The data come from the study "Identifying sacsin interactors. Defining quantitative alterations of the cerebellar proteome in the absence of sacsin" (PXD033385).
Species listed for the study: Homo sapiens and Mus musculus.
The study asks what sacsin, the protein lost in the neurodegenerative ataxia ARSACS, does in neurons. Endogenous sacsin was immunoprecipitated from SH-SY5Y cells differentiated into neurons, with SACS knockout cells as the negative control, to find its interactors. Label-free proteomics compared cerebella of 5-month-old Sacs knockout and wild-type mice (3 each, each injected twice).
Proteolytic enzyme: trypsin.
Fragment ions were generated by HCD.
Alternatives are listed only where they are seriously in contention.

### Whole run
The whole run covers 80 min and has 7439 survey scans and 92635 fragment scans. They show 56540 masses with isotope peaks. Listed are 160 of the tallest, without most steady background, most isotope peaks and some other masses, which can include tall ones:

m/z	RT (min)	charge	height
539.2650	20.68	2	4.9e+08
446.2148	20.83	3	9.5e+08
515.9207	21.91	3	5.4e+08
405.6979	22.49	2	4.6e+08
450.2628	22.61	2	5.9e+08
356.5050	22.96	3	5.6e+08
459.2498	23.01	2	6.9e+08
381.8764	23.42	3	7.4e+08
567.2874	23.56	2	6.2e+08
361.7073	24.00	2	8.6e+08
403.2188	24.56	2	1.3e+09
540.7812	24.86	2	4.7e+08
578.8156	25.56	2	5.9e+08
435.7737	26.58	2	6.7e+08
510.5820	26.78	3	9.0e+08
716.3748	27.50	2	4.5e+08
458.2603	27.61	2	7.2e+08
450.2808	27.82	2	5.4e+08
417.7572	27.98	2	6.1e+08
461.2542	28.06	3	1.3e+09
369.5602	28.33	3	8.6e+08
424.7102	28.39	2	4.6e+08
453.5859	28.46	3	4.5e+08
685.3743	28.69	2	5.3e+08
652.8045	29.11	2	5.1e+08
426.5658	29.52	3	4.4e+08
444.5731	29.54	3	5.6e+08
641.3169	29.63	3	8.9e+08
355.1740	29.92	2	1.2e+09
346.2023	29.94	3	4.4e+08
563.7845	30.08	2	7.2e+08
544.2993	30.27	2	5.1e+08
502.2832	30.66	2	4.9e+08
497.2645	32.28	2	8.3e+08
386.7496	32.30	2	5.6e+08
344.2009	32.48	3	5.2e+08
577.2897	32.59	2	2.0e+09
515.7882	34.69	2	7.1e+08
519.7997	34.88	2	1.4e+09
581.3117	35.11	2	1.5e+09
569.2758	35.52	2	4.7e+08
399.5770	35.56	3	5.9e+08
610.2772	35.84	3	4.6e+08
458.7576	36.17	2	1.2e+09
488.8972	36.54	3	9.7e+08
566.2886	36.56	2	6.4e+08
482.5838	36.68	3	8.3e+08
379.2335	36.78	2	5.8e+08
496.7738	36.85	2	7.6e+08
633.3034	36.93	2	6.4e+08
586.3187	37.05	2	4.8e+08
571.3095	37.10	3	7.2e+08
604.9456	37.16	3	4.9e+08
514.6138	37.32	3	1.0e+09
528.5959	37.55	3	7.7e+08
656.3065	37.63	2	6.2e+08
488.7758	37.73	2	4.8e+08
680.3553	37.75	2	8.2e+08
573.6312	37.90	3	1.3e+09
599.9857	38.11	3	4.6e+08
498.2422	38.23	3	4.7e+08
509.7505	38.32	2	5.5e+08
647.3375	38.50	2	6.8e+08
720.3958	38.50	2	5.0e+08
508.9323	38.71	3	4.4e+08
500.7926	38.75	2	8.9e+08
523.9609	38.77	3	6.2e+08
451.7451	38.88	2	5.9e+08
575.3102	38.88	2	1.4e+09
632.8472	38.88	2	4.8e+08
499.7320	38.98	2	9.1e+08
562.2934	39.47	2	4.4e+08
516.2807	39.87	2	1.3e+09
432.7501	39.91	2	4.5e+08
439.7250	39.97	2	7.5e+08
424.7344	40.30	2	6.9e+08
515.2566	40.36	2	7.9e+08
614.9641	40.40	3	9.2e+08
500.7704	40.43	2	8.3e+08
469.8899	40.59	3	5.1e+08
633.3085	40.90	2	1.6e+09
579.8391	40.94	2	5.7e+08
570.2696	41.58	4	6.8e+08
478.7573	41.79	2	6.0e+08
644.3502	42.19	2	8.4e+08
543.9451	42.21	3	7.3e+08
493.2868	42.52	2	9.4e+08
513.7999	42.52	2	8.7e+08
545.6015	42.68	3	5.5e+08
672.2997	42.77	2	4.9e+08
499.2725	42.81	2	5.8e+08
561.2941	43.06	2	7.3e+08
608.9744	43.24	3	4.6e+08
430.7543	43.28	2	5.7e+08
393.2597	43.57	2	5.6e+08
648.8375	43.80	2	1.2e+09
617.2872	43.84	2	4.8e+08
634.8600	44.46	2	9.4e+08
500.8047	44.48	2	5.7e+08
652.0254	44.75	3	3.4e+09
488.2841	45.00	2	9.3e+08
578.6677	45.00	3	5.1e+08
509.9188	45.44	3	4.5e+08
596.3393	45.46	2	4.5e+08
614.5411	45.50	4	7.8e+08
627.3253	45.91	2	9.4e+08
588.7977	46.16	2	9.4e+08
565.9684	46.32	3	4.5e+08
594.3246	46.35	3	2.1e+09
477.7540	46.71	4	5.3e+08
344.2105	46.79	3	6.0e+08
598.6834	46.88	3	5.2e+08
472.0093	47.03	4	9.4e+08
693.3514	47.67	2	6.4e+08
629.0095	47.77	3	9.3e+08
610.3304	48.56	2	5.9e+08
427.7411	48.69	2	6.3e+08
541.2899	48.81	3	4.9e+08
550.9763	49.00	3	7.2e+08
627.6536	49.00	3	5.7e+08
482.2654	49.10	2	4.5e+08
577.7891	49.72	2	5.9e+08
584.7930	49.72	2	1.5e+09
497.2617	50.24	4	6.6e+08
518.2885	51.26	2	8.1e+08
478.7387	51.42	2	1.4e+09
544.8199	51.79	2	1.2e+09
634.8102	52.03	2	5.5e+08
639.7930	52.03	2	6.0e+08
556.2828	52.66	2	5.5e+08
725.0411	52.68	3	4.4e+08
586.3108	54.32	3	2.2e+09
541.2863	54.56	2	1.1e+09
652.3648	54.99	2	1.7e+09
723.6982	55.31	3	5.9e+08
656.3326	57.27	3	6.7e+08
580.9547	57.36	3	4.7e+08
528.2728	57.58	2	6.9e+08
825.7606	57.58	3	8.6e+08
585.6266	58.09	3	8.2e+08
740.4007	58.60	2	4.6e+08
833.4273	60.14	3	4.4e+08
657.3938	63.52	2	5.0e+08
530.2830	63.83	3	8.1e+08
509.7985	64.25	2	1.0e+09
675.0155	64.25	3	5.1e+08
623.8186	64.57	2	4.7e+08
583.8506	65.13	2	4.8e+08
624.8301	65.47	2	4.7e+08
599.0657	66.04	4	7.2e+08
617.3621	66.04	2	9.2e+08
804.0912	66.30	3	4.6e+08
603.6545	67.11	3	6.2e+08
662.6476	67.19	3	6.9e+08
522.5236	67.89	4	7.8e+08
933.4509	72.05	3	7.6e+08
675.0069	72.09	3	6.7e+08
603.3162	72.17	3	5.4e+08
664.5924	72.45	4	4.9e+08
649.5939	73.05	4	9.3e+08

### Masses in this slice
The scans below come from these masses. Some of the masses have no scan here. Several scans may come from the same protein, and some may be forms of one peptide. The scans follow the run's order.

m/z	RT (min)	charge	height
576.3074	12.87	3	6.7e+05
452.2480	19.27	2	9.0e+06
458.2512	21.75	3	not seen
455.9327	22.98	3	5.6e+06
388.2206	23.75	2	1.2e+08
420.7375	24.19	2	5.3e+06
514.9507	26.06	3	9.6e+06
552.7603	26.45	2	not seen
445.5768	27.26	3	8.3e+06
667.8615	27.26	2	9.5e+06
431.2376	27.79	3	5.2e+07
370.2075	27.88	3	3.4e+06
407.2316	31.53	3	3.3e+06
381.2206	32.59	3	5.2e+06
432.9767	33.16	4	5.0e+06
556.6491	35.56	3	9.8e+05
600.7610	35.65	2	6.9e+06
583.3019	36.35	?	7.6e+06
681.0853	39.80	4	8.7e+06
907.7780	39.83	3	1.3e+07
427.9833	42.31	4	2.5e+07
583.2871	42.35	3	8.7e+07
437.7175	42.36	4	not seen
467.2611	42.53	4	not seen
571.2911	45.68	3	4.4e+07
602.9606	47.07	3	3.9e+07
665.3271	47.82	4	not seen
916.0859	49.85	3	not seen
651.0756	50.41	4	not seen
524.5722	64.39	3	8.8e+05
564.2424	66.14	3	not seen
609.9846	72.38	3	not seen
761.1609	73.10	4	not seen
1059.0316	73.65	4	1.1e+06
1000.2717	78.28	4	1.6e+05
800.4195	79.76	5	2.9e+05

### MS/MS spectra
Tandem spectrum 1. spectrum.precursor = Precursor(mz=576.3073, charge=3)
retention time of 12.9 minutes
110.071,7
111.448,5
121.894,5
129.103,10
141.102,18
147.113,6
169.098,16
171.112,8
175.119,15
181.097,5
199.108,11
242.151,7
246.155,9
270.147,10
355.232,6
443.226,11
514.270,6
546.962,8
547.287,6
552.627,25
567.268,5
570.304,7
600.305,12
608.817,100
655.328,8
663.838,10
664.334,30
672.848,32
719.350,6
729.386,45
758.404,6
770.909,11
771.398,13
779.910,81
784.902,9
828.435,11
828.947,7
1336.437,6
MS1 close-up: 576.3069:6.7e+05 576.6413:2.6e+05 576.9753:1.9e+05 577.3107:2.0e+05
Peptide call: APTIQPQHSHEAVRR
Posterior probability: 0.90
Protein: Protein FAM131B (Fam131b, Q3TY60)
Assignments:
mz,ion
110.071,imm(H)
141.102,a2
169.098,b2
171.112,internal-AV
175.119,y1
181.097,internal-PT-H2O
199.108,internal-PT
242.151,a3
270.147,b3
552.627,y14(3+)
570.304,precursor-H2O(3+)
600.305,y10-NH3(2+)
608.817,y10(2+)
663.838,y11-H2O(2+)
664.334,y11-NH3(2+)
672.848,y11(2+)
729.386,y12(2+)
770.909,y13-H2O(2+)
771.398,y13-NH3(2+)
779.910,y13(2+)
828.435,y14(2+)

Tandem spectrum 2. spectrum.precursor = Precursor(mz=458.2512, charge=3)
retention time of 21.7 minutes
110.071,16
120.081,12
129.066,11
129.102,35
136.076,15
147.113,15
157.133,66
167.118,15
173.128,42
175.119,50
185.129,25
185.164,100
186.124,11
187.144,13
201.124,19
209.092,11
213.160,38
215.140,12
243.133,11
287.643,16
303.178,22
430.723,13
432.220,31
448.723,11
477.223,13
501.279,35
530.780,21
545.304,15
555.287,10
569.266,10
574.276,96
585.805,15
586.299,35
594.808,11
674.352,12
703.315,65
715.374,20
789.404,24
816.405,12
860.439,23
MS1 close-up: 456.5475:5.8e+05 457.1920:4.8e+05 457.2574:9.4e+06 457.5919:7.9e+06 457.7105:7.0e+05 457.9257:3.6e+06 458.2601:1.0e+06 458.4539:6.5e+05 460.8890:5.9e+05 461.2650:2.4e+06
Peptide call: ALQSLACGKPTQR
Posterior probability: 0.99
Protein: Cullin-3 (Cul3, Q9JLV5)
Assignments:
mz,ion
157.133,a2
167.118,b2-H2O
175.119,y1
185.129,b2
303.178,y2
430.723,y8(2+)
501.279,y4
530.780,y10(2+)
585.805,y11-H2O(2+)
586.299,y11-NH3(2+)
594.808,y11(2+)
789.404,y7
860.439,y8

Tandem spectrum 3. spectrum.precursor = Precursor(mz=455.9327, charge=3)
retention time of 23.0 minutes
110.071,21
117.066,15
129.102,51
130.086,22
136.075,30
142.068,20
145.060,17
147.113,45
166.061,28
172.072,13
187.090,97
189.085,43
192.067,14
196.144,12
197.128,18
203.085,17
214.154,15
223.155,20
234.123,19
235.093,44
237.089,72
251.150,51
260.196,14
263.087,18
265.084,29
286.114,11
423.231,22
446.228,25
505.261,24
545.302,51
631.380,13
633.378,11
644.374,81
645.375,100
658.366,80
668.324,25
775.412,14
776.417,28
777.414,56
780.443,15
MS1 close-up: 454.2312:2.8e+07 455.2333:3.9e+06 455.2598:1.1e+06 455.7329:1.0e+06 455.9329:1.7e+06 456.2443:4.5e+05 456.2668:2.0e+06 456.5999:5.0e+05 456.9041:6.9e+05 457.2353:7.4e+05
Peptide call: GSGNLEAIHVIKK
Posterior probability: 0.60
Protein: T-complex protein 1 subunit beta (Cct2, P80314), if the peptide is right
Assignments:
mz,ion
110.071,imm(H)
117.066,a2
129.102,y1-H2O
130.086,y1-NH3
145.060,b2
147.113,y1

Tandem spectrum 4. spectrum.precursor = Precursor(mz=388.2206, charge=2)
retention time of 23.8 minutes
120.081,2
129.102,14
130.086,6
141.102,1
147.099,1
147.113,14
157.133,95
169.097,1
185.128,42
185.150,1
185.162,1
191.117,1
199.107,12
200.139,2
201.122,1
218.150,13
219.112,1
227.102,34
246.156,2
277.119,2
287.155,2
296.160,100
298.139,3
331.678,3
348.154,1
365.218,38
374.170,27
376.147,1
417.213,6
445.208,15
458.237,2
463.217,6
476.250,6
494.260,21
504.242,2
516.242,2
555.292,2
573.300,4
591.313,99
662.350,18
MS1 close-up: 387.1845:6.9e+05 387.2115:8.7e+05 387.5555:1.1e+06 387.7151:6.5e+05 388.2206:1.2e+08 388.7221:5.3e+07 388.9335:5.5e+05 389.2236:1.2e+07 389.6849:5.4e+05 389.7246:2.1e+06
Peptide call: LAPEFAK
Posterior probability: 0.95
Protein: Peroxiredoxin-6 (Prdx6, O08709)
Assignments:
mz,ion
120.081,imm(F)
129.102,y1-H2O
130.086,y1-NH3
141.102,internal-AP-CO
147.113,y1
157.133,a2
169.097,internal-AP
185.128,b2
191.117,internal-FA-CO
199.107,internal-PE-CO
200.139,y2-H2O
201.122,y2-NH3
218.150,y2
219.112,internal-FA
227.102,internal-PE
277.119,internal-EF
287.155,y5-H2O(2+)
296.160,y5(2+)
298.139,internal-APE
331.678,y6(2+)
348.154,internal-EFA
365.218,y3
374.170,internal-PEF
445.208,internal-APEF
476.250,y4-H2O
494.260,y4
573.300,y5-H2O
591.313,y5
662.350,y6

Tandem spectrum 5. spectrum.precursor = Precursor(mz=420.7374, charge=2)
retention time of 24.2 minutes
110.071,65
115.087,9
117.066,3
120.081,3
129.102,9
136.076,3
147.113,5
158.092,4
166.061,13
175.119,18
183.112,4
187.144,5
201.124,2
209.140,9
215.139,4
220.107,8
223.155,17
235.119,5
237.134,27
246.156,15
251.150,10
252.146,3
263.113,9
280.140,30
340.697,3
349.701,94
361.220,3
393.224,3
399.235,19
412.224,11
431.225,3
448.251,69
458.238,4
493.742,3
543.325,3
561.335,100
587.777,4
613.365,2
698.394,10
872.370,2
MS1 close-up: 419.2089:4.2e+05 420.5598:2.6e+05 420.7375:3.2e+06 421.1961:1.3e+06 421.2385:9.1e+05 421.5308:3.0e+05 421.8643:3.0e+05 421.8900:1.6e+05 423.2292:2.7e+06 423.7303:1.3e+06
Peptide call: [Carbamyl]-VHISSVR
Posterior probability: 0.85
Protein: Neurofilament light polypeptide (Nefl, P08551)
Assignments:
mz,ion
110.071,imm(H)
115.087,a1
158.092,y1-NH3
175.119,y1
183.112,internal-IS-H2O
201.124,internal-IS
223.155,internal-HI-CO
251.150,internal-HI
252.146,a2
280.140,b2
340.697,y6-H2O(2+)
349.701,y6(2+)
361.220,y3
393.224,b3
412.224,precursor-NH3(2+)
431.225,y4-NH3
448.251,y4
543.325,y5-H2O
561.335,y5
698.394,y6

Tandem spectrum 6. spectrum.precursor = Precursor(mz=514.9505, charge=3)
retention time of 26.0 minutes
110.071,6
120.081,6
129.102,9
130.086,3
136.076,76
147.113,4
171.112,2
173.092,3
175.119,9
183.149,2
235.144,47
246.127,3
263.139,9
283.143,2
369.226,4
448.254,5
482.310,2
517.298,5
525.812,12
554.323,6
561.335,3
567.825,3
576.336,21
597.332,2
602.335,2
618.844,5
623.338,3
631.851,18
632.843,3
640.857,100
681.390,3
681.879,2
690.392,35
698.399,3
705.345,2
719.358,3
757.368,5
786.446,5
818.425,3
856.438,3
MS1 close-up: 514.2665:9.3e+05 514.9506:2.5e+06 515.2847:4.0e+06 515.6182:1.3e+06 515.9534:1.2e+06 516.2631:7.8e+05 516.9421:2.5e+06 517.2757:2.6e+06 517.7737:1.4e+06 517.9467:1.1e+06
Compared with scan 5, this peptide measures about 702.37 Da heavier. Recurring here: scan 5's y1, y4, y5 and y6.
Peptide call: YVETPRVHISSVR
Posterior probability: 0.99
Protein: Neurofilament light polypeptide (Nefl, P08551)
Assignments:
mz,ion
110.071,imm(H)
136.076,imm(Y)
175.119,y1
235.144,a2
263.139,b2
448.254,y4
517.298,y9-NH3(2+)
525.812,y9(2+)
561.335,y5
567.825,y10-NH3(2+)
576.336,y10(2+)
631.851,y11-H2O(2+)
640.857,y11(2+)
681.390,y12-H2O(2+)
681.879,y12-NH3(2+)
690.392,y12(2+)
698.399,y6
Likely co-fragmented peptide: TAVC[Carbamidomethyl]DIPPR (2+), giving b2 173.092, y3 369.226, y4 482.310, y5 597.332, y6 757.368, y7 856.438

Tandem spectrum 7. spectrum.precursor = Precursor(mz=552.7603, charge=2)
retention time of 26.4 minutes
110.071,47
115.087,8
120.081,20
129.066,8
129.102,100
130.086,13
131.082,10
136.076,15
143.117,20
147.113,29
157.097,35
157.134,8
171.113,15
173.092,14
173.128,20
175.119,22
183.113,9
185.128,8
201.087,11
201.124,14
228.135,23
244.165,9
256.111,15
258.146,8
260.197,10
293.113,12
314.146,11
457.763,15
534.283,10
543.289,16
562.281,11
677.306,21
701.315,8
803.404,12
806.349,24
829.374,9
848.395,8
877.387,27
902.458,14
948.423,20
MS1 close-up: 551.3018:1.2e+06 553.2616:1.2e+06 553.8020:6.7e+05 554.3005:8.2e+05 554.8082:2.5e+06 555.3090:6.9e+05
Peptide call: [Carbamyl]-LAAEDATNEK
Posterior probability: 0.85
Protein: Neurofilament light polypeptide (Nefl, P08551)
Assignments:
mz,ion
129.102,a1
130.086,y1-NH3
147.113,y1
157.097,b1
173.092,internal-AT
201.087,internal-AE
228.135,b2
258.146,y2-H2O
562.281,y5
677.306,y6
806.349,y7
829.374,b8
877.387,y8
948.423,y9

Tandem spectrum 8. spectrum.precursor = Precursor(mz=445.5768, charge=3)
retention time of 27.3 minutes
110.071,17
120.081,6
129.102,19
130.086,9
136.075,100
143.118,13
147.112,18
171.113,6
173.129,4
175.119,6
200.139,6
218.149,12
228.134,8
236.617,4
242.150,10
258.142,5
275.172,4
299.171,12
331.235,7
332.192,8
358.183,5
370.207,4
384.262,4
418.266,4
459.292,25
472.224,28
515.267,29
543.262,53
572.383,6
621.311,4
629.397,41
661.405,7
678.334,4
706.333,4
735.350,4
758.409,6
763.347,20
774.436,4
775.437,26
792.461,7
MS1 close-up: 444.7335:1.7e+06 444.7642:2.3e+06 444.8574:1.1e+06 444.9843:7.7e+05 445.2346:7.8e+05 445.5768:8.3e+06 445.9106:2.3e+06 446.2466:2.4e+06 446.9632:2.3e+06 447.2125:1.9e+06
Peptide call: RNSNAYGIGALAK
Posterior probability: 0.99
Protein: Protein FAM131B (Fam131b, Q3TY60)
Assignments:
mz,ion
129.102,y1-H2O
130.086,y1-NH3
136.075,imm(Y)
143.118,internal-GI-CO
147.112,y1
171.113,internal-GI
200.139,y2-H2O
218.149,y2
228.134,internal-GIG
236.617,b4(2+)
242.150,internal-IGA
299.171,internal-GIGA
331.235,y3
358.183,b3
384.262,y4-H2O
459.292,y5
472.224,b4
515.267,a5
543.262,b5
629.397,y7
735.350,a7
763.347,b7
775.437,y8-NH3
792.461,y8

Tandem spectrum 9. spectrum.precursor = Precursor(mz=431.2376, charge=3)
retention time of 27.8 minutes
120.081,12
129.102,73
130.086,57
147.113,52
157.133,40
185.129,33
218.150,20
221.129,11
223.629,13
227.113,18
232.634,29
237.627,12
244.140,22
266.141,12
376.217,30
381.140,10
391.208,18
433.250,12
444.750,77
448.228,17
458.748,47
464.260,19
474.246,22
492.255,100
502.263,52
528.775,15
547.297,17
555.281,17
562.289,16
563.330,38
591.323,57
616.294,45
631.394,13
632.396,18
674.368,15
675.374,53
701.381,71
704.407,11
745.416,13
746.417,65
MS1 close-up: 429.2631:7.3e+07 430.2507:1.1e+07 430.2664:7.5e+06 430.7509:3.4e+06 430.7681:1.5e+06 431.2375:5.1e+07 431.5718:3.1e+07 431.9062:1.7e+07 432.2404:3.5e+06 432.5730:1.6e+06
Peptide call: SRFTVLT[Dehydrated]ESAAK
Posterior probability: 0.65
Alternative assignments: SRFTVLTE[Dehydrated]SAAK 0.25
Protein: Neurofilament light polypeptide (Nefl, P08551)
Assignments (top candidate):
mz,ion
120.081,imm(F)
129.102,y1-H2O
130.086,y1-NH3
147.113,y1
218.150,y2
227.113,b2-NH3
237.627,b4-H2O(2+)
244.140,b2
376.217,y4
391.208,b3
458.748,b8(2+)
464.260,a4
474.246,b4-H2O
492.255,b4
502.263,b9(2+)
528.775,b10-H2O(2+)
563.330,a5
591.323,b5
701.381,y7
704.407,b6

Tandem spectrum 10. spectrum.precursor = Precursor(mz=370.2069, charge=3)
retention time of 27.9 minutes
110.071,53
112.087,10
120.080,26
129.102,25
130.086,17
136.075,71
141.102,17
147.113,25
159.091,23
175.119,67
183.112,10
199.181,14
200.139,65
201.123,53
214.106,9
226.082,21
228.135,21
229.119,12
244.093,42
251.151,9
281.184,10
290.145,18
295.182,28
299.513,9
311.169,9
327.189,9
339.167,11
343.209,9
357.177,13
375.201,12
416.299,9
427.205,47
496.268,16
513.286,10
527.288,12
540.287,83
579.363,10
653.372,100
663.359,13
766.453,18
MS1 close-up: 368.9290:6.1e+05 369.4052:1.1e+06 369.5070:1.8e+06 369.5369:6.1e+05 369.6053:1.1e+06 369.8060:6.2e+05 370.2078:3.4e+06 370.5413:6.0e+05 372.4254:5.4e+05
Peptide call: VENILLHDR
Posterior probability: 0.99
Protein: AP2-associated protein kinase 1 (Aak1, Q3UHJ0)
Assignments:
mz,ion
110.071,imm(H)
112.087,imm(R-NH3)
175.119,y1
200.139,internal-NI-CO
201.123,a2
214.106,y3(2+)
226.082,internal-EN-H2O
228.135,internal-NI
229.119,b2
244.093,internal-EN
251.151,internal-LH
290.145,y2
327.189,y5(2+)
339.167,internal-ENI-H2O
357.177,internal-ENI
427.205,y3
496.268,y8-H2O(2+)
540.287,y4
653.372,y5
766.453,y6

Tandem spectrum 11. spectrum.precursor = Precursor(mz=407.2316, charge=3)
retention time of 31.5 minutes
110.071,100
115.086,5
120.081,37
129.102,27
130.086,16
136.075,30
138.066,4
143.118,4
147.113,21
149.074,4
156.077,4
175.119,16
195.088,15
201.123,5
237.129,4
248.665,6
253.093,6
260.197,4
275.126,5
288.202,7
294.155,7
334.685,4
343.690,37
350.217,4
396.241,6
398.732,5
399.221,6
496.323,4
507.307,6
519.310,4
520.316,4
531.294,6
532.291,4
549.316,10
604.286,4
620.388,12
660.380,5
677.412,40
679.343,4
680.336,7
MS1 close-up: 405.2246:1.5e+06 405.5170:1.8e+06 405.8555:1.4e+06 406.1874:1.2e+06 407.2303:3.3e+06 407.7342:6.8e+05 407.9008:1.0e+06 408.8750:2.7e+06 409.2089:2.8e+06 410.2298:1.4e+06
Peptide call: GSGNLE[Dehydrated]AIHVIK
Posterior probability: 0.30
Protein: T-complex protein 1 subunit beta (Cct2, P80314), if the peptide is right
Assignments:
mz,ion
110.071,imm(H)
129.102,y1-H2O
130.086,y1-NH3
147.113,y1
248.665,y4(2+)
260.197,y2
350.217,internal-IHV
396.241,y7(2+)
496.323,y4

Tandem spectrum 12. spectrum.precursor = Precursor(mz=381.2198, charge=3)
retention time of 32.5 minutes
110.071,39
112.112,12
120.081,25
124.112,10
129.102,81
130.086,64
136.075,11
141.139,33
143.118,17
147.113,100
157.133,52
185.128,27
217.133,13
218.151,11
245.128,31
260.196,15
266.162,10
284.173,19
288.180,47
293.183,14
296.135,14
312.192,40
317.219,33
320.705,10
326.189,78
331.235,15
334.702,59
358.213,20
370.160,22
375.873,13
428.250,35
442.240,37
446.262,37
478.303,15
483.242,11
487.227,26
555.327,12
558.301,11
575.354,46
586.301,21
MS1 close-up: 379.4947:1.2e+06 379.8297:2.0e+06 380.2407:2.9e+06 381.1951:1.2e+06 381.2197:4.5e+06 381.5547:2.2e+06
Peptide call: KEELT[Dehydrated]LEGIK
Posterior probability: 0.35
Protein: Eukaryotic initiation factor 4A-II (Eif4a2, P10630), if the peptide is right
Assignments:
mz,ion
129.102,y1-H2O
130.086,y1-NH3
147.113,y1
260.196,y2
317.219,y3
370.160,b3-NH3
428.250,y4-H2O
446.262,y4
483.242,b4-NH3

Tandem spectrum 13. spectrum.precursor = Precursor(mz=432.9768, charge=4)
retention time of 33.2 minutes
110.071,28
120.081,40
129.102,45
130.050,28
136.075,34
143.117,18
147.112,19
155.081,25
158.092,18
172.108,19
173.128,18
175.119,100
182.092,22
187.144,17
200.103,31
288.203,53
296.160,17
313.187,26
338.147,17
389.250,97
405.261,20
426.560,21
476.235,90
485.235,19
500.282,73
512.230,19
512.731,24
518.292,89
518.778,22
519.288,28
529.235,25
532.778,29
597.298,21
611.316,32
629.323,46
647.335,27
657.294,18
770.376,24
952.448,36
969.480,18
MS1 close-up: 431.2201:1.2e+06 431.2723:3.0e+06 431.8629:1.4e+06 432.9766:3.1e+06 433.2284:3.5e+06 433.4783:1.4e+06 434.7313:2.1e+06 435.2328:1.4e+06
Peptide call: QALQGEREGLEETLR
Posterior probability: 0.99
Protein: Neurofilament light polypeptide (Nefl, P08551)
Assignments:
mz,ion
158.092,y1-NH3
172.108,a2
175.119,y1
182.092,b2-H2O
200.103,b2
288.203,y2
296.160,b3-NH3
313.187,b3
389.250,y3
476.235,b9-H2O(2+)
500.282,y4-H2O
518.292,y4
532.778,b10-H2O(2+)
597.298,b11-H2O(2+)
629.323,y5-H2O
647.335,y5
952.448,b9-NH3
969.480,b9

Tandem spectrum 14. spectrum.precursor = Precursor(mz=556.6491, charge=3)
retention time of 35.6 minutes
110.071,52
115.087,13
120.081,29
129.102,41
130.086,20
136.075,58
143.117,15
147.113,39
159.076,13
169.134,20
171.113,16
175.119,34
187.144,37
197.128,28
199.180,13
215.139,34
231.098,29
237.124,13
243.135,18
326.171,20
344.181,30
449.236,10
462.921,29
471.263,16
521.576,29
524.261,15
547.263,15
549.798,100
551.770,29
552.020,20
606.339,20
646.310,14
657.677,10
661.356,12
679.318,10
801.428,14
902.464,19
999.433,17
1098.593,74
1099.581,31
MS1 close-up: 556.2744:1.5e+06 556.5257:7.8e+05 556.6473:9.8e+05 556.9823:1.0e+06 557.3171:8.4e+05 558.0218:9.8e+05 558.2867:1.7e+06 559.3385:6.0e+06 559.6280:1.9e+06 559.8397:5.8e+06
Peptide call: ITEIIPVTGPREGGTK
Posterior probability: 0.90
Protein: Plexin-A4 (Plxna4, Q80UG2)
Assignments:
mz,ion
129.102,y1-H2O
130.086,y1-NH3
147.113,y1
159.076,internal-TG
187.144,a2
197.128,b2-H2O
215.139,b2
231.098,internal-TE
237.124,y5-H2O(2+)
243.135,internal-EI
326.171,b3-H2O
344.181,b3
549.798,y11(2+)
606.339,y12(2+)
801.428,y8
902.464,y9
1098.593,y11

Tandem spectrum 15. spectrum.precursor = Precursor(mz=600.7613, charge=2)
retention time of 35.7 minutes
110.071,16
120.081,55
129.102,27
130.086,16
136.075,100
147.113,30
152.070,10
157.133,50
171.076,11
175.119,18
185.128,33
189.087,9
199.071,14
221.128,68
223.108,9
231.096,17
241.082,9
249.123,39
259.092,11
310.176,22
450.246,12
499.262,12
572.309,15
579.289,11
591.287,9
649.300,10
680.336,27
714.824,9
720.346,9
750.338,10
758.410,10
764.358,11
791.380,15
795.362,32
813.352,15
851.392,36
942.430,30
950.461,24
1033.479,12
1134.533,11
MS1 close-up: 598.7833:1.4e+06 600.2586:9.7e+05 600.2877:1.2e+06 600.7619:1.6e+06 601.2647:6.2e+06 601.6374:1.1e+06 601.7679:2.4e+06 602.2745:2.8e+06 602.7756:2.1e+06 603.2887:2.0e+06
Peptide call: EEFDTEFQR
Posterior probability: 0.99
Protein: Protein adenylyltransferase SelO, mitochondrial (Selenoo, Q9DBC0)
Assignments:
mz,ion
120.081,imm(F)
175.119,y1
231.096,a2
241.082,b2-H2O
259.092,b2
450.246,y3
579.289,y4
680.336,y5
795.362,y6
942.430,y7

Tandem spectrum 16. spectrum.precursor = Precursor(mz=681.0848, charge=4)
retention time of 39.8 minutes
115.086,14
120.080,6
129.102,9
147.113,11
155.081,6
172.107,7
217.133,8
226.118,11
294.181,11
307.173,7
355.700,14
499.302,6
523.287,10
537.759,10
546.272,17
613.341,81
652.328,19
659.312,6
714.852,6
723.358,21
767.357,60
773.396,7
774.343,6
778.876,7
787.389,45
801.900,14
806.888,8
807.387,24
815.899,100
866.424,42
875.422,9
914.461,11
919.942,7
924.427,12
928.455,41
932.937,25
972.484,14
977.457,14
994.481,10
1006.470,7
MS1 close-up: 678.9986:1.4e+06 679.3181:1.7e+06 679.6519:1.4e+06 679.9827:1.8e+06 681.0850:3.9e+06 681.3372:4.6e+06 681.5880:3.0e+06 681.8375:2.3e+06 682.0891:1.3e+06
Peptide call: SRVVGNPFDSRTEQGPQVDETQFK
Posterior probability: 0.99
Protein: Aldehyde dehydrogenase, mitochondrial (Aldh2, P47738)
Assignments:
mz,ion
120.080,imm(F)
129.102,y1-H2O
147.113,y1
155.081,internal-GP
172.107,b3(2+)
226.118,internal-PQ
294.181,y2
307.173,b6(2+)
355.700,b7(2+)
499.302,b5
523.287,y4
537.759,y9-NH3(2+)
546.272,y9(2+)
613.341,b6
652.328,y5
714.852,b13-NH3(2+)
723.358,b13(2+)
767.357,y6
778.876,b14-NH3(2+)
787.389,b14(2+)
806.888,b15-H2O(2+)
807.387,b15-NH3(2+)
815.899,b15(2+)
866.424,y7
875.422,y15(2+)
919.942,b17-NH3(2+)
924.427,y16-NH3(2+)
928.455,b17(2+)
932.937,y16(2+)
972.484,b9
977.457,y8-NH3
994.481,y8
1006.470,y17(2+)

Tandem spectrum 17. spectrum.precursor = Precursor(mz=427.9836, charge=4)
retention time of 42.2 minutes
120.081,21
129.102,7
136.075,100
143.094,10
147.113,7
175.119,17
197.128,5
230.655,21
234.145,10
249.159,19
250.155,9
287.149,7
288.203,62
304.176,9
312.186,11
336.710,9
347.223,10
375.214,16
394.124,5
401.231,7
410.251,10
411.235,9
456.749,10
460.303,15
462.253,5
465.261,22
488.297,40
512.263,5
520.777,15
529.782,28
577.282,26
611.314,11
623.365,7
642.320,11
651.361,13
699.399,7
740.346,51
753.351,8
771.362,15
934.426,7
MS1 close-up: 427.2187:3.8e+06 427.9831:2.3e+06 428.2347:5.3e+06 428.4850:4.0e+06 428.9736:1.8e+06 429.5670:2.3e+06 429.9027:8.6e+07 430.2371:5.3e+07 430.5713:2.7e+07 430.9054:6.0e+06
Peptide call: FRALYEQEIRDLR
Posterior probability: 0.99
Protein: Neurofilament light polypeptide (Nefl, P08551)
Assignments:
mz,ion
120.081,imm(F)
136.075,imm(Y)
175.119,y1
287.149,b2-NH3
288.203,y2
304.176,b2
336.710,y5(2+)
375.214,b3
401.231,y6(2+)
456.749,y7-NH3(2+)
460.303,a4
465.261,y7(2+)
488.297,b4
520.777,y8-H2O(2+)
529.782,y8(2+)
611.314,y9(2+)
623.365,a5
651.361,b5

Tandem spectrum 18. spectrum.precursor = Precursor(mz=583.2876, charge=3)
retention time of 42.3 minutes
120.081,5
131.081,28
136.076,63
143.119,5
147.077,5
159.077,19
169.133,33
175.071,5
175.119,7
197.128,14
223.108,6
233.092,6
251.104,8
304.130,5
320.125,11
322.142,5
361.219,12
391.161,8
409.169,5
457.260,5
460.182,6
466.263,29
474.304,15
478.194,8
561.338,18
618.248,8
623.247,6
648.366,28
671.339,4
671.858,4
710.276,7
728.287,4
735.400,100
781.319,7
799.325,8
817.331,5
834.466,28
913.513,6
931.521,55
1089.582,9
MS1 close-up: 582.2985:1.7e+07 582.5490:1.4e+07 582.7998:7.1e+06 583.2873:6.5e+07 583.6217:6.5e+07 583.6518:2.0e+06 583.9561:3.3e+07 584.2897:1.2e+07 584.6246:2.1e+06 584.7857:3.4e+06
Peptide call: SAYSSYSAPVSSSLSVR
Posterior probability: 0.99
Protein: Neurofilament light polypeptide (Nefl, P08551)
Assignments:
mz,ion
131.081,a2
136.076,imm(Y)
147.077,internal-SS-CO
159.077,b2
169.133,internal-PV-CO
175.071,internal-SS
175.119,y1
197.128,internal-PV
223.108,internal-YS-CO
233.092,internal-YS-H2O
251.104,internal-YS
304.130,b3-H2O
322.142,b3
361.219,y3
391.161,b4-H2O
409.169,b4
457.260,y9-H2O(2+)
466.263,y9(2+)
474.304,y4
478.194,b5-H2O
561.338,y5
648.366,y6
728.287,b7-H2O
735.400,y7
799.325,b8-H2O
817.331,b8
834.466,y8
913.513,y9-H2O
931.521,y9
1089.582,y11

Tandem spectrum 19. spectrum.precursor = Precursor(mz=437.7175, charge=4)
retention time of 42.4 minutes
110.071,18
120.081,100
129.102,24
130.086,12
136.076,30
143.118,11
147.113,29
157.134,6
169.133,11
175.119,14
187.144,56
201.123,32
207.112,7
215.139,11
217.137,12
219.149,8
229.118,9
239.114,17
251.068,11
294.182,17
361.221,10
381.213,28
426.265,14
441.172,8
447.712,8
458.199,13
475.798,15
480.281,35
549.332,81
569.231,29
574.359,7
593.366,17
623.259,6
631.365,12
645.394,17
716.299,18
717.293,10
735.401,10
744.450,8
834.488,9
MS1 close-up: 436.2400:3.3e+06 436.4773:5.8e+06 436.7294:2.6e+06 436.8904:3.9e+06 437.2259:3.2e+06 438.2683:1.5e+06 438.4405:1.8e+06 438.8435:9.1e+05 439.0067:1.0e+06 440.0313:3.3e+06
The same neutral mass as scan 18, in a different charge state and at about the same time. Recurring here: scan 18's y1, y3 and y7.
Peptide call: SAYSSYSAPVSSSLSVR
Posterior probability: 0.60
Protein: Neurofilament light polypeptide (Nefl, P08551), if the peptide is right
Assignments:
mz,ion
136.076,imm(Y)
175.119,y1
361.221,y3
735.401,y7
Likely co-fragmented peptide: THSDQFLVSFK (3+), giving y1 147.113, b2 239.114, y2 294.182, y3 381.213, b4 441.172, y4 480.281, b5 569.231, y5 593.366, b6 716.299

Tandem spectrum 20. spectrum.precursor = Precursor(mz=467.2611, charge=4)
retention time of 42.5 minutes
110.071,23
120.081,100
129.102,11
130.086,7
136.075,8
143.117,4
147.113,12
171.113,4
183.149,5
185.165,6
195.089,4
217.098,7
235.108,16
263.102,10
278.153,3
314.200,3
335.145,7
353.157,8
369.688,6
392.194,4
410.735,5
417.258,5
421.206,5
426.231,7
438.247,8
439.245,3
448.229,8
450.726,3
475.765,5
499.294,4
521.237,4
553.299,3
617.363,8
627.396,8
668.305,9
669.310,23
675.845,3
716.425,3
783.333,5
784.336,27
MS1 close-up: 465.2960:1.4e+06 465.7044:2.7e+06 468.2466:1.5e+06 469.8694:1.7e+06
Peptide call: KMQHNVLVAEVTQQLK
Posterior probability: 0.90
Protein: Cullin-3 (Cul3, Q9JLV5)
Assignments:
mz,ion
110.071,imm(H)
129.102,y1-H2O
130.086,y1-NH3
147.113,y1
369.688,b6(2+)
426.231,b7(2+)
475.765,b8(2+)
617.363,y5
716.425,y6

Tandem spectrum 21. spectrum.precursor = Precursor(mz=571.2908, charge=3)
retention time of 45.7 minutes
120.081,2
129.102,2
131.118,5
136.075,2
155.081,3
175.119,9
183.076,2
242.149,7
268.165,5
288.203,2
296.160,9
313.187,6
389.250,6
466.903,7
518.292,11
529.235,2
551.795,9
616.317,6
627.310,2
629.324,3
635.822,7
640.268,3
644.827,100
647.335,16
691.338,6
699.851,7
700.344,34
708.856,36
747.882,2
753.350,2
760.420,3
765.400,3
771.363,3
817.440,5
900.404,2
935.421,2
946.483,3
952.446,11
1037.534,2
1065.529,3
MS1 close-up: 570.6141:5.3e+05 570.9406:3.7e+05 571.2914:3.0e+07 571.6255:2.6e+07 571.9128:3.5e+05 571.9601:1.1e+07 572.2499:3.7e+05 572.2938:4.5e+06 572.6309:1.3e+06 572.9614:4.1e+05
Compared with scan 13, the neutral mass is about 17.03 Da lighter. Recurring here: that scan's y1, y2, y3, y4 and y5. Shifted by that mass: scan 13's b2 to 183.076, b3 to 296.160, b9 to 952.446.
Peptide call: [Gln->pyro-Glu]-QALQGEREGLEETLR
Posterior probability: 0.99
Protein: Neurofilament light polypeptide (Nefl, P08551)
Assignments:
mz,ion
155.081,a2
175.119,y1
183.076,b2
242.149,internal-LQ
268.165,a3
288.203,y2
296.160,b3
313.187,internal-ALQ
389.250,y3
518.292,y4
551.795,y9(2+)
616.317,y10(2+)
629.324,y5-H2O
635.822,y11-H2O(2+)
644.827,y11(2+)
647.335,y5
699.851,y12-H2O(2+)
700.344,y12-NH3(2+)
708.856,y12(2+)
760.420,y6
765.400,y13(2+)
817.440,y7
935.421,b9-NH3
946.483,y8
952.446,b9
1037.534,a10
1065.529,b10

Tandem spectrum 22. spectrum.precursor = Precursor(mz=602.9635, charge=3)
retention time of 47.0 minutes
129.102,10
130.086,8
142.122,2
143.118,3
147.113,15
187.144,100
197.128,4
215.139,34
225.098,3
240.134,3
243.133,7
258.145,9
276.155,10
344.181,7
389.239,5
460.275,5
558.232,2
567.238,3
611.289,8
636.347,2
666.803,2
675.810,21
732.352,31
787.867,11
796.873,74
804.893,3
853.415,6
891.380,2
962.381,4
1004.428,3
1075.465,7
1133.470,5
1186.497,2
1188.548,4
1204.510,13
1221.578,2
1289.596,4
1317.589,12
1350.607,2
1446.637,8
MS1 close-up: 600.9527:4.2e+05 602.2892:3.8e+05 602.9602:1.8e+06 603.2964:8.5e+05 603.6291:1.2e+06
Peptide call: TLEIEACRGMNEALEK
Posterior probability: 0.99
Protein: Neurofilament light polypeptide (Nefl, P08551)
Assignments:
mz,ion
129.102,y1-H2O
130.086,y1-NH3
147.113,y1
187.144,a2
197.128,b2-H2O
215.139,b2
243.133,internal-LE
258.145,y2-H2O
276.155,y2
344.181,b3
389.239,y3
460.275,y4
611.289,y11(2+)
666.803,y12-H2O(2+)
675.810,y12(2+)
732.352,y13(2+)
787.867,y14-H2O(2+)
796.873,y14(2+)
853.415,y15(2+)
1221.578,y11
1350.607,y12

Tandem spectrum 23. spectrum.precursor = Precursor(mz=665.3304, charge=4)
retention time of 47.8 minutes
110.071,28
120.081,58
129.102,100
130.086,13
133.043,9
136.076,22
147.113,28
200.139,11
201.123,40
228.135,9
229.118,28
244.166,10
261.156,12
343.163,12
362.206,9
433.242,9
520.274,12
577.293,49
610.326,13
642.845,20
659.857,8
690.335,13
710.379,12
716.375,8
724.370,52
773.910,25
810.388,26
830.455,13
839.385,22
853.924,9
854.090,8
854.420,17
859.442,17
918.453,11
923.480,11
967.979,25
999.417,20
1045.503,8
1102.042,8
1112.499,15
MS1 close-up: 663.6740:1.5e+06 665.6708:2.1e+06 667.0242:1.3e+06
Peptide call: VENILLHDRGHYVLC[Carbamidomethyl]DFGSATNK
Posterior probability: 0.99
Protein: AP2-associated protein kinase 1 (Aak1, Q3UHJ0)
Assignments:
mz,ion
110.071,imm(H)
120.081,imm(F)
129.102,y1-H2O
130.086,y1-NH3
133.043,imm(C(cam))
136.076,imm(Y)
147.113,y1
200.139,internal-NI-CO
201.123,a2
228.135,internal-NI
229.118,b2
261.156,y2
343.163,b3
362.206,y3
433.242,y4
520.274,y5
577.293,y6
642.845,b11(2+)
724.370,y7
773.910,b13(2+)
830.455,b14(2+)
839.385,y8
853.924,y15-H2O(2+)
854.420,y15-H2O(2+) 13C
967.979,b16(2+)
999.417,y9
1045.503,y18(2+)
1102.042,y19(2+)
1112.499,y10

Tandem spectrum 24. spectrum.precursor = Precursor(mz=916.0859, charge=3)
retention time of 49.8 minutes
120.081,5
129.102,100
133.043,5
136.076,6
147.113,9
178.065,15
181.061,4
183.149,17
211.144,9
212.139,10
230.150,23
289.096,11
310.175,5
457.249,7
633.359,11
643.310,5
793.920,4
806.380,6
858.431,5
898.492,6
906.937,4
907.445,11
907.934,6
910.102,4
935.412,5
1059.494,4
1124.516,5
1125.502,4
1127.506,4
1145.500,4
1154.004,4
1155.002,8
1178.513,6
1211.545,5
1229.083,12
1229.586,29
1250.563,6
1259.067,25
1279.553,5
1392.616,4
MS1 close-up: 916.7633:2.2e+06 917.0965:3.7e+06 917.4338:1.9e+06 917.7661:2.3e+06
Peptide call: C[Carbamidomethyl]QPIEFDSTGNRDYAKDDPLEFK selected as M+1
Posterior probability: 0.60
Protein: Integrin alpha-V (Itgav, P43406), if the peptide is right
Assignments:
mz,ion
120.081,imm(F)
129.102,y1-H2O
133.043,a1
136.076,imm(Y)
147.113,y1
289.096,b2
633.359,y5
1059.494,y18(2+)
1229.083,y21(2+)
1229.586,y21(2+) 13C

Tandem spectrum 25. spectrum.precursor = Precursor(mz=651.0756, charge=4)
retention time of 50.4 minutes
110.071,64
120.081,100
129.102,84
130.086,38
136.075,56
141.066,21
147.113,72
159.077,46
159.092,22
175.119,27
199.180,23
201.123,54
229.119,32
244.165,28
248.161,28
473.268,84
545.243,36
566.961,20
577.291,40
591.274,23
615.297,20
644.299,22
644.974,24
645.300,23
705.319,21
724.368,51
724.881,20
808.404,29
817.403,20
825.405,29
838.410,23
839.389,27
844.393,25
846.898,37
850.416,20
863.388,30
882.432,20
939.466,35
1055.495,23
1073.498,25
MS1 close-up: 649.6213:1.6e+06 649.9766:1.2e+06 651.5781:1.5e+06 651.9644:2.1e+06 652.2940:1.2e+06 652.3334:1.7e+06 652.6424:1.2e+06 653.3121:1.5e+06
Relative to scan 23, this peptide measures about 57.02 Da lighter. Shared peaks include that scan's b2, y1, y6, y7 and y8. Shifted by that mass, divided by the ion's charge: scan 23's b16(2+) to 939.466, y10 to 1055.495.
Peptide call: VENILLHDRGHYVLCDFGSATNK
Posterior probability: 0.90
Protein: AP2-associated protein kinase 1 (Aak1, Q3UHJ0)
Assignments:
mz,ion
110.071,imm(H)
120.081,imm(F)
129.102,y1-H2O
130.086,y1-NH3
136.075,imm(Y)
141.066,internal-SA-H2O
147.113,y1
159.077,internal-SA
201.123,a2
229.119,b2
577.291,y6
724.368,y7
825.405,y15-H2O(2+)
839.389,y8
939.466,b16(2+)
1055.495,y10

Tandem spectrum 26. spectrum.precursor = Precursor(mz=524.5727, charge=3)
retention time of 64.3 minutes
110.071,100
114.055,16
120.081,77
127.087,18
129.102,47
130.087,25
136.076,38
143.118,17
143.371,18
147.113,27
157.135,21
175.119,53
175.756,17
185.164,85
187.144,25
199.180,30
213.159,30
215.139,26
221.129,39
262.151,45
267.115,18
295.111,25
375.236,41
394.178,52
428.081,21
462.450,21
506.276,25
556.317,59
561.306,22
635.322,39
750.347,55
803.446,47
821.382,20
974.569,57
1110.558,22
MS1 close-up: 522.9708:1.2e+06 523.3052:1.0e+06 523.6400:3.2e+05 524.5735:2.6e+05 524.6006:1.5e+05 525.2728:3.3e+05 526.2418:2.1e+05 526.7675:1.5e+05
Peptide call: M[Oxidation]FVLDEADEMLSR
Posterior probability: 0.99
Protein: Eukaryotic initiation factor 4A-II (Eif4a2, P10630) (or a close relative)
Assignments:
mz,ion
120.081,imm(F)
175.119,y1
262.151,y2
267.115,a2
295.111,b2
375.236,y3
394.178,b3
506.276,y4
635.322,y5
750.347,y6
821.382,y7

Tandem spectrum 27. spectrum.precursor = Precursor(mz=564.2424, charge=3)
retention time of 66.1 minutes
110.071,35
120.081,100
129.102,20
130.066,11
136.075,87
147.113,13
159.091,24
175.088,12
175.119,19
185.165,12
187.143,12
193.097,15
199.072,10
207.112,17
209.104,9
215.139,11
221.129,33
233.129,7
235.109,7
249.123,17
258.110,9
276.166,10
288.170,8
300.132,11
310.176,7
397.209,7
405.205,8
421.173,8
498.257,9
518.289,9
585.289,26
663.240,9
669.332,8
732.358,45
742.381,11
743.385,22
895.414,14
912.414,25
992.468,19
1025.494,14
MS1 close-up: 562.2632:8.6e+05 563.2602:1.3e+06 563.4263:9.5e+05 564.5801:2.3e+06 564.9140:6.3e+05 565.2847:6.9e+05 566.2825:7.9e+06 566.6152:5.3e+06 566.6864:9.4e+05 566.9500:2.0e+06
Peptide call: [Acetyl]-SSFGYDPYFSTSYK
Posterior probability: 0.90
Protein: Neurofilament light polypeptide (Nefl, P08551)
Assignments:
mz,ion
120.081,imm(F)
129.102,y1-H2O
136.075,imm(Y)
147.113,y1
199.072,b2-H2O
207.112,internal-SF-CO
235.109,internal-SF
310.176,y2
397.209,y3
421.173,b4
498.257,y4
585.289,y5
732.358,y6
895.414,y7
992.468,y8

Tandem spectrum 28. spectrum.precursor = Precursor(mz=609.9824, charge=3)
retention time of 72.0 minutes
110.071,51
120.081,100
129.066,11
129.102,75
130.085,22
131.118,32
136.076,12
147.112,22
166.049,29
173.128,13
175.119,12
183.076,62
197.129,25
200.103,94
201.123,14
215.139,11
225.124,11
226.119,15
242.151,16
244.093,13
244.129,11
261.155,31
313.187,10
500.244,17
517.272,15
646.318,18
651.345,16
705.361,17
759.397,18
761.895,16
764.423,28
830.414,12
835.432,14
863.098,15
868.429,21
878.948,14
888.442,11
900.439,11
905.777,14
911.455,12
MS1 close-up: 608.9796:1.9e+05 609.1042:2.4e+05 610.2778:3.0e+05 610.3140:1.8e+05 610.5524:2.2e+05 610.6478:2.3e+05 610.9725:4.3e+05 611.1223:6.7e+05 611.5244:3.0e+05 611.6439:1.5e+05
Peptide call: ASFIERVHELEQQNK
Posterior probability: 0.99
Protein: Neurofilament light polypeptide (Nefl, P08551)
Assignments:
mz,ion
110.071,imm(H)
120.081,imm(F)
129.102,y1-H2O
130.085,y1-NH3
147.112,y1
244.129,y2-NH3
261.155,y2
500.244,y4-NH3
517.272,y4
646.318,y5
705.361,y11(2+)
759.397,y6
761.895,y12(2+)
835.432,y13(2+)
878.948,y14(2+)
888.442,y7

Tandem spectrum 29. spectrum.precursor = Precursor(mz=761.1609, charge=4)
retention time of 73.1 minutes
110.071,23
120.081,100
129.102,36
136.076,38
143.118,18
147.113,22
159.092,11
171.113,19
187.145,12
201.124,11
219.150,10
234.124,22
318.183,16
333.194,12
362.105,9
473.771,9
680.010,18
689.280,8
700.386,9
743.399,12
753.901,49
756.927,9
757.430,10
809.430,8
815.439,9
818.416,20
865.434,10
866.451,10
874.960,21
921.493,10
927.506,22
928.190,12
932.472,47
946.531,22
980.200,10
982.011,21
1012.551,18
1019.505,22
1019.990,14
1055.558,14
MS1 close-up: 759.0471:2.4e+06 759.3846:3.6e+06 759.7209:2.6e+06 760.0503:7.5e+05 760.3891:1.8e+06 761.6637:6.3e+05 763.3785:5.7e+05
Peptide call: NFDEILRVVDSLQLTGTKPVATPVDWK
Posterior probability: 0.60
Protein: Peroxiredoxin-6 (Prdx6, O08709), if the peptide is right
Assignments:
mz,ion
120.081,imm(F)
129.102,y1-H2O
147.113,y1
159.092,imm(W)
234.124,a2
333.194,y2
700.386,y13(2+)
756.927,y14(2+)
757.430,y14(2+) 13C
927.506,y25(3+)
1012.551,y9
1055.558,b19-NH3(2+)

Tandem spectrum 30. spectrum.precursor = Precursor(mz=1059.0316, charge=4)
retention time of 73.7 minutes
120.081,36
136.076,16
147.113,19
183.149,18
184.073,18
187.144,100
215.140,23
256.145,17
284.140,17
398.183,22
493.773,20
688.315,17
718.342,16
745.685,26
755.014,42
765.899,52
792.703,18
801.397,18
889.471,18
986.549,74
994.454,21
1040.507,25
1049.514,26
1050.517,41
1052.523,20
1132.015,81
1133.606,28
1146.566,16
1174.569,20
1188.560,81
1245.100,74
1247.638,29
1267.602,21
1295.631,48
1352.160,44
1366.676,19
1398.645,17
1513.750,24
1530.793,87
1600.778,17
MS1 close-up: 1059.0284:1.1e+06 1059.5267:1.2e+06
Peptide call: TIPIDGDFFSYTRHEPVGVC[Carbamidomethyl]GQIIPWNFPLLMQAWK
Posterior probability: 0.60
Protein: Aldehyde dehydrogenase, mitochondrial (Aldh2, P47738), if the peptide is right
Assignments:
mz,ion
120.081,imm(F)
136.076,imm(Y)
147.113,y1
187.144,a2
215.140,b2
256.145,internal-PW-CO
284.140,internal-PW
398.183,internal-PWN
493.773,y8(2+)
765.899,y12(2+)
986.549,y8
1133.606,y9
1247.638,y10
1295.631,b23(2+)
1352.160,b24(2+)
1513.750,b13
1530.793,y12

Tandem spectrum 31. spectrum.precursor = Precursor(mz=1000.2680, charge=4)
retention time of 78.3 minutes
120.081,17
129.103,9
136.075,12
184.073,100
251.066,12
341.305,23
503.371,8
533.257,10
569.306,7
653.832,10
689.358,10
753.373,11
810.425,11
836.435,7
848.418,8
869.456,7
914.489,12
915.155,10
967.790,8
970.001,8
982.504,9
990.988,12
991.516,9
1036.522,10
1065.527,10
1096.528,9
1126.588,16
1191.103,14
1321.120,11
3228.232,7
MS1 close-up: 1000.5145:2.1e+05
Peptide call: KVHEEEIAELQAQIQYAQISVEMDVSSKPDLSAALK
Posterior probability: 0.60
Protein: Neurofilament light polypeptide (Nefl, P08551), if the peptide is right
Assignments:
mz,ion
129.103,y1-H2O
136.075,imm(Y)
533.257,b9(2+)
653.832,b11(2+)
689.358,b12(2+)
753.373,b13(2+)
836.435,y16-H2O(2+)
848.418,b7-NH3
982.504,b17-NH3(2+)
990.988,b17(2+)
1036.522,y20-NH3(2+)
1065.527,b9
1126.588,y21(2+)

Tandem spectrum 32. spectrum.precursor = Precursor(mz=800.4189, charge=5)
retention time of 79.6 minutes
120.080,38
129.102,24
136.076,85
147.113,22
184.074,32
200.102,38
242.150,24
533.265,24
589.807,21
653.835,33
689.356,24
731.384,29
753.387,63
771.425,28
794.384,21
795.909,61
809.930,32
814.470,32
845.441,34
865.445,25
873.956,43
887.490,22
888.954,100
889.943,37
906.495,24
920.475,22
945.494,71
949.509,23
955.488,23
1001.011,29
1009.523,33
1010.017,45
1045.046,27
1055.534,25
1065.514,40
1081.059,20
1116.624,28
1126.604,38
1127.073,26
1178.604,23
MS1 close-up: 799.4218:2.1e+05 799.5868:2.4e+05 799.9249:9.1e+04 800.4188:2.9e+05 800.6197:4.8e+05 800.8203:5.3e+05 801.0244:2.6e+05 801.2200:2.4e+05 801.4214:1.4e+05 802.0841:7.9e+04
Peptide call: KVHEEEIAELQAQIQYAQISVEMDVSSKPDLSAALK
Posterior probability: 0.90
Protein: Neurofilament light polypeptide (Nefl, P08551)
Assignments:
mz,ion
129.102,y1-H2O
136.076,imm(Y)
147.113,y1
200.102,internal-QA
242.150,internal-LQ
533.265,b9(2+)
589.807,b10(2+)
653.835,b11(2+)
689.356,b12(2+)
731.384,y14(2+)
753.387,b13(2+)
795.909,y15(2+)
809.930,b14(2+)
814.470,y8
845.441,y16(2+)
865.445,b7
873.956,b15(2+)
888.954,y17(2+)
945.494,y18(2+)
955.488,b16(2+)
1001.011,y19-NH3(2+)
1009.523,y19(2+)
1010.017,y19(2+) 13C
1045.046,y20(2+)
1065.514,b9
1116.624,y11
1178.604,b10

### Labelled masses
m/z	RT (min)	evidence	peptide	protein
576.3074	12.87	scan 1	APTIQPQHSHEAVRR	Fam131b
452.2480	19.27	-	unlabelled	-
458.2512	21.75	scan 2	ALQSLACGKPTQR	Cul3
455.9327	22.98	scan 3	GSGNLEAIHVIKK (uncertain)	Cct2, if the peptide is right
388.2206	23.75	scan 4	LAPEFAK	Prdx6
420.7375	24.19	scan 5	[Carbamyl]-VHISSVR	Nefl
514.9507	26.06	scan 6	YVETPRVHISSVR	Nefl
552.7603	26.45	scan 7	[Carbamyl]-LAAEDATNEK	Nefl
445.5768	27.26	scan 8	RNSNAYGIGALAK	Fam131b
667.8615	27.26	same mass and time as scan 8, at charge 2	RNSNAYGIGALAK	Fam131b
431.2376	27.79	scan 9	SRFTVLT[Dehydrated]ESAAK (site uncertain)	Nefl
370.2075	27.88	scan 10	VENILLHDR	Aak1
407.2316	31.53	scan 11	GSGNLE[Dehydrated]AIHVIK (only a guess)	Cct2, if the peptide is right
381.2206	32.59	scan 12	KEELT[Dehydrated]LEGIK (only a guess)	Eif4a2, if the peptide is right
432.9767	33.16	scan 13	QALQGEREGLEETLR	Nefl
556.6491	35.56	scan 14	ITEIIPVTGPREGGTK	Plxna4
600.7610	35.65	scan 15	EEFDTEFQR	Selenoo
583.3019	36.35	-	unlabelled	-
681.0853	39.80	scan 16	SRVVGNPFDSRTEQGPQVDETQFK	Aldh2
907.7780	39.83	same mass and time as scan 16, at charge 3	SRVVGNPFDSRTEQGPQVDETQFK	Aldh2
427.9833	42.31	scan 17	FRALYEQEIRDLR	Nefl
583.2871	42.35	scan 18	SAYSSYSAPVSSSLSVR	Nefl
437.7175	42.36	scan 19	SAYSSYSAPVSSSLSVR (uncertain)	Nefl, if the peptide is right
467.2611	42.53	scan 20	KMQHNVLVAEVTQQLK	Cul3
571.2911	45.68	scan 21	[Gln->pyro-Glu]-QALQGEREGLEETLR	Nefl
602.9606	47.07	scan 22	TLEIEACRGMNEALEK	Nefl
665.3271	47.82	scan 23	VENILLHDRGHYVLC[Carbamidomethyl]DFGSATNK	Aak1
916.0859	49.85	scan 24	C[Carbamidomethyl]QPIEFDSTGNRDYAKDDPLEFK selected as M+1 (uncertain)	Itgav, if the peptide is right
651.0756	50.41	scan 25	VENILLHDRGHYVLCDFGSATNK	Aak1
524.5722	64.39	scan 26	M[Oxidation]FVLDEADEMLSR	Eif4a2 (or a close relative)
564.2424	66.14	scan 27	[Acetyl]-SSFGYDPYFSTSYK	Nefl
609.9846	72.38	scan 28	ASFIERVHELEQQNK	Nefl
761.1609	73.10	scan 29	NFDEILRVVDSLQLTGTKPVATPVDWK (uncertain)	Prdx6, if the peptide is right
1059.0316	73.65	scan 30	TIPIDGDFFSYTRHEPVGVC[Carbamidomethyl]GQIIPWNFPLLMQAWK (uncertain)	Aldh2, if the peptide is right
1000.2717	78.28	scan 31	KVHEEEIAELQAQIQYAQISVEMDVSSKPDLSAALK (uncertain)	Nefl, if the peptide is right
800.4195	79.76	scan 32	KVHEEEIAELQAQIQYAQISVEMDVSSKPDLSAALK	Nefl

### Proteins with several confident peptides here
- Scans 1 and 8: 2 peptides of Protein FAM131B (Fam131b, Q3TY60). These scans cover residues 45-57 and 94-108 of its 332 residues.
- Scans 2 and 20: 2 peptides of Cullin-3 (Cul3, Q9JLV5). These scans cover residues 630-642 and 716-731 of its 768 residues.
- Scans 5, 6, 7, 9, 13, 17, 18, 21, 22, 27, 28 and 32: 11 peptides of Neurofilament light polypeptide (Nefl, P08551). These scans cover residues 2-15, 18-30, 38-54, 102-116, 135-172, 225-260, 283-294 and 317-332 of its 543 residues. Scans 19 and 31 may belong here too.
- Scans 10, 23 and 25: 2 peptides of AP2-associated protein kinase 1 (Aak1, Q3UHJ0). These scans cover residues 179-201 of its 959 residues.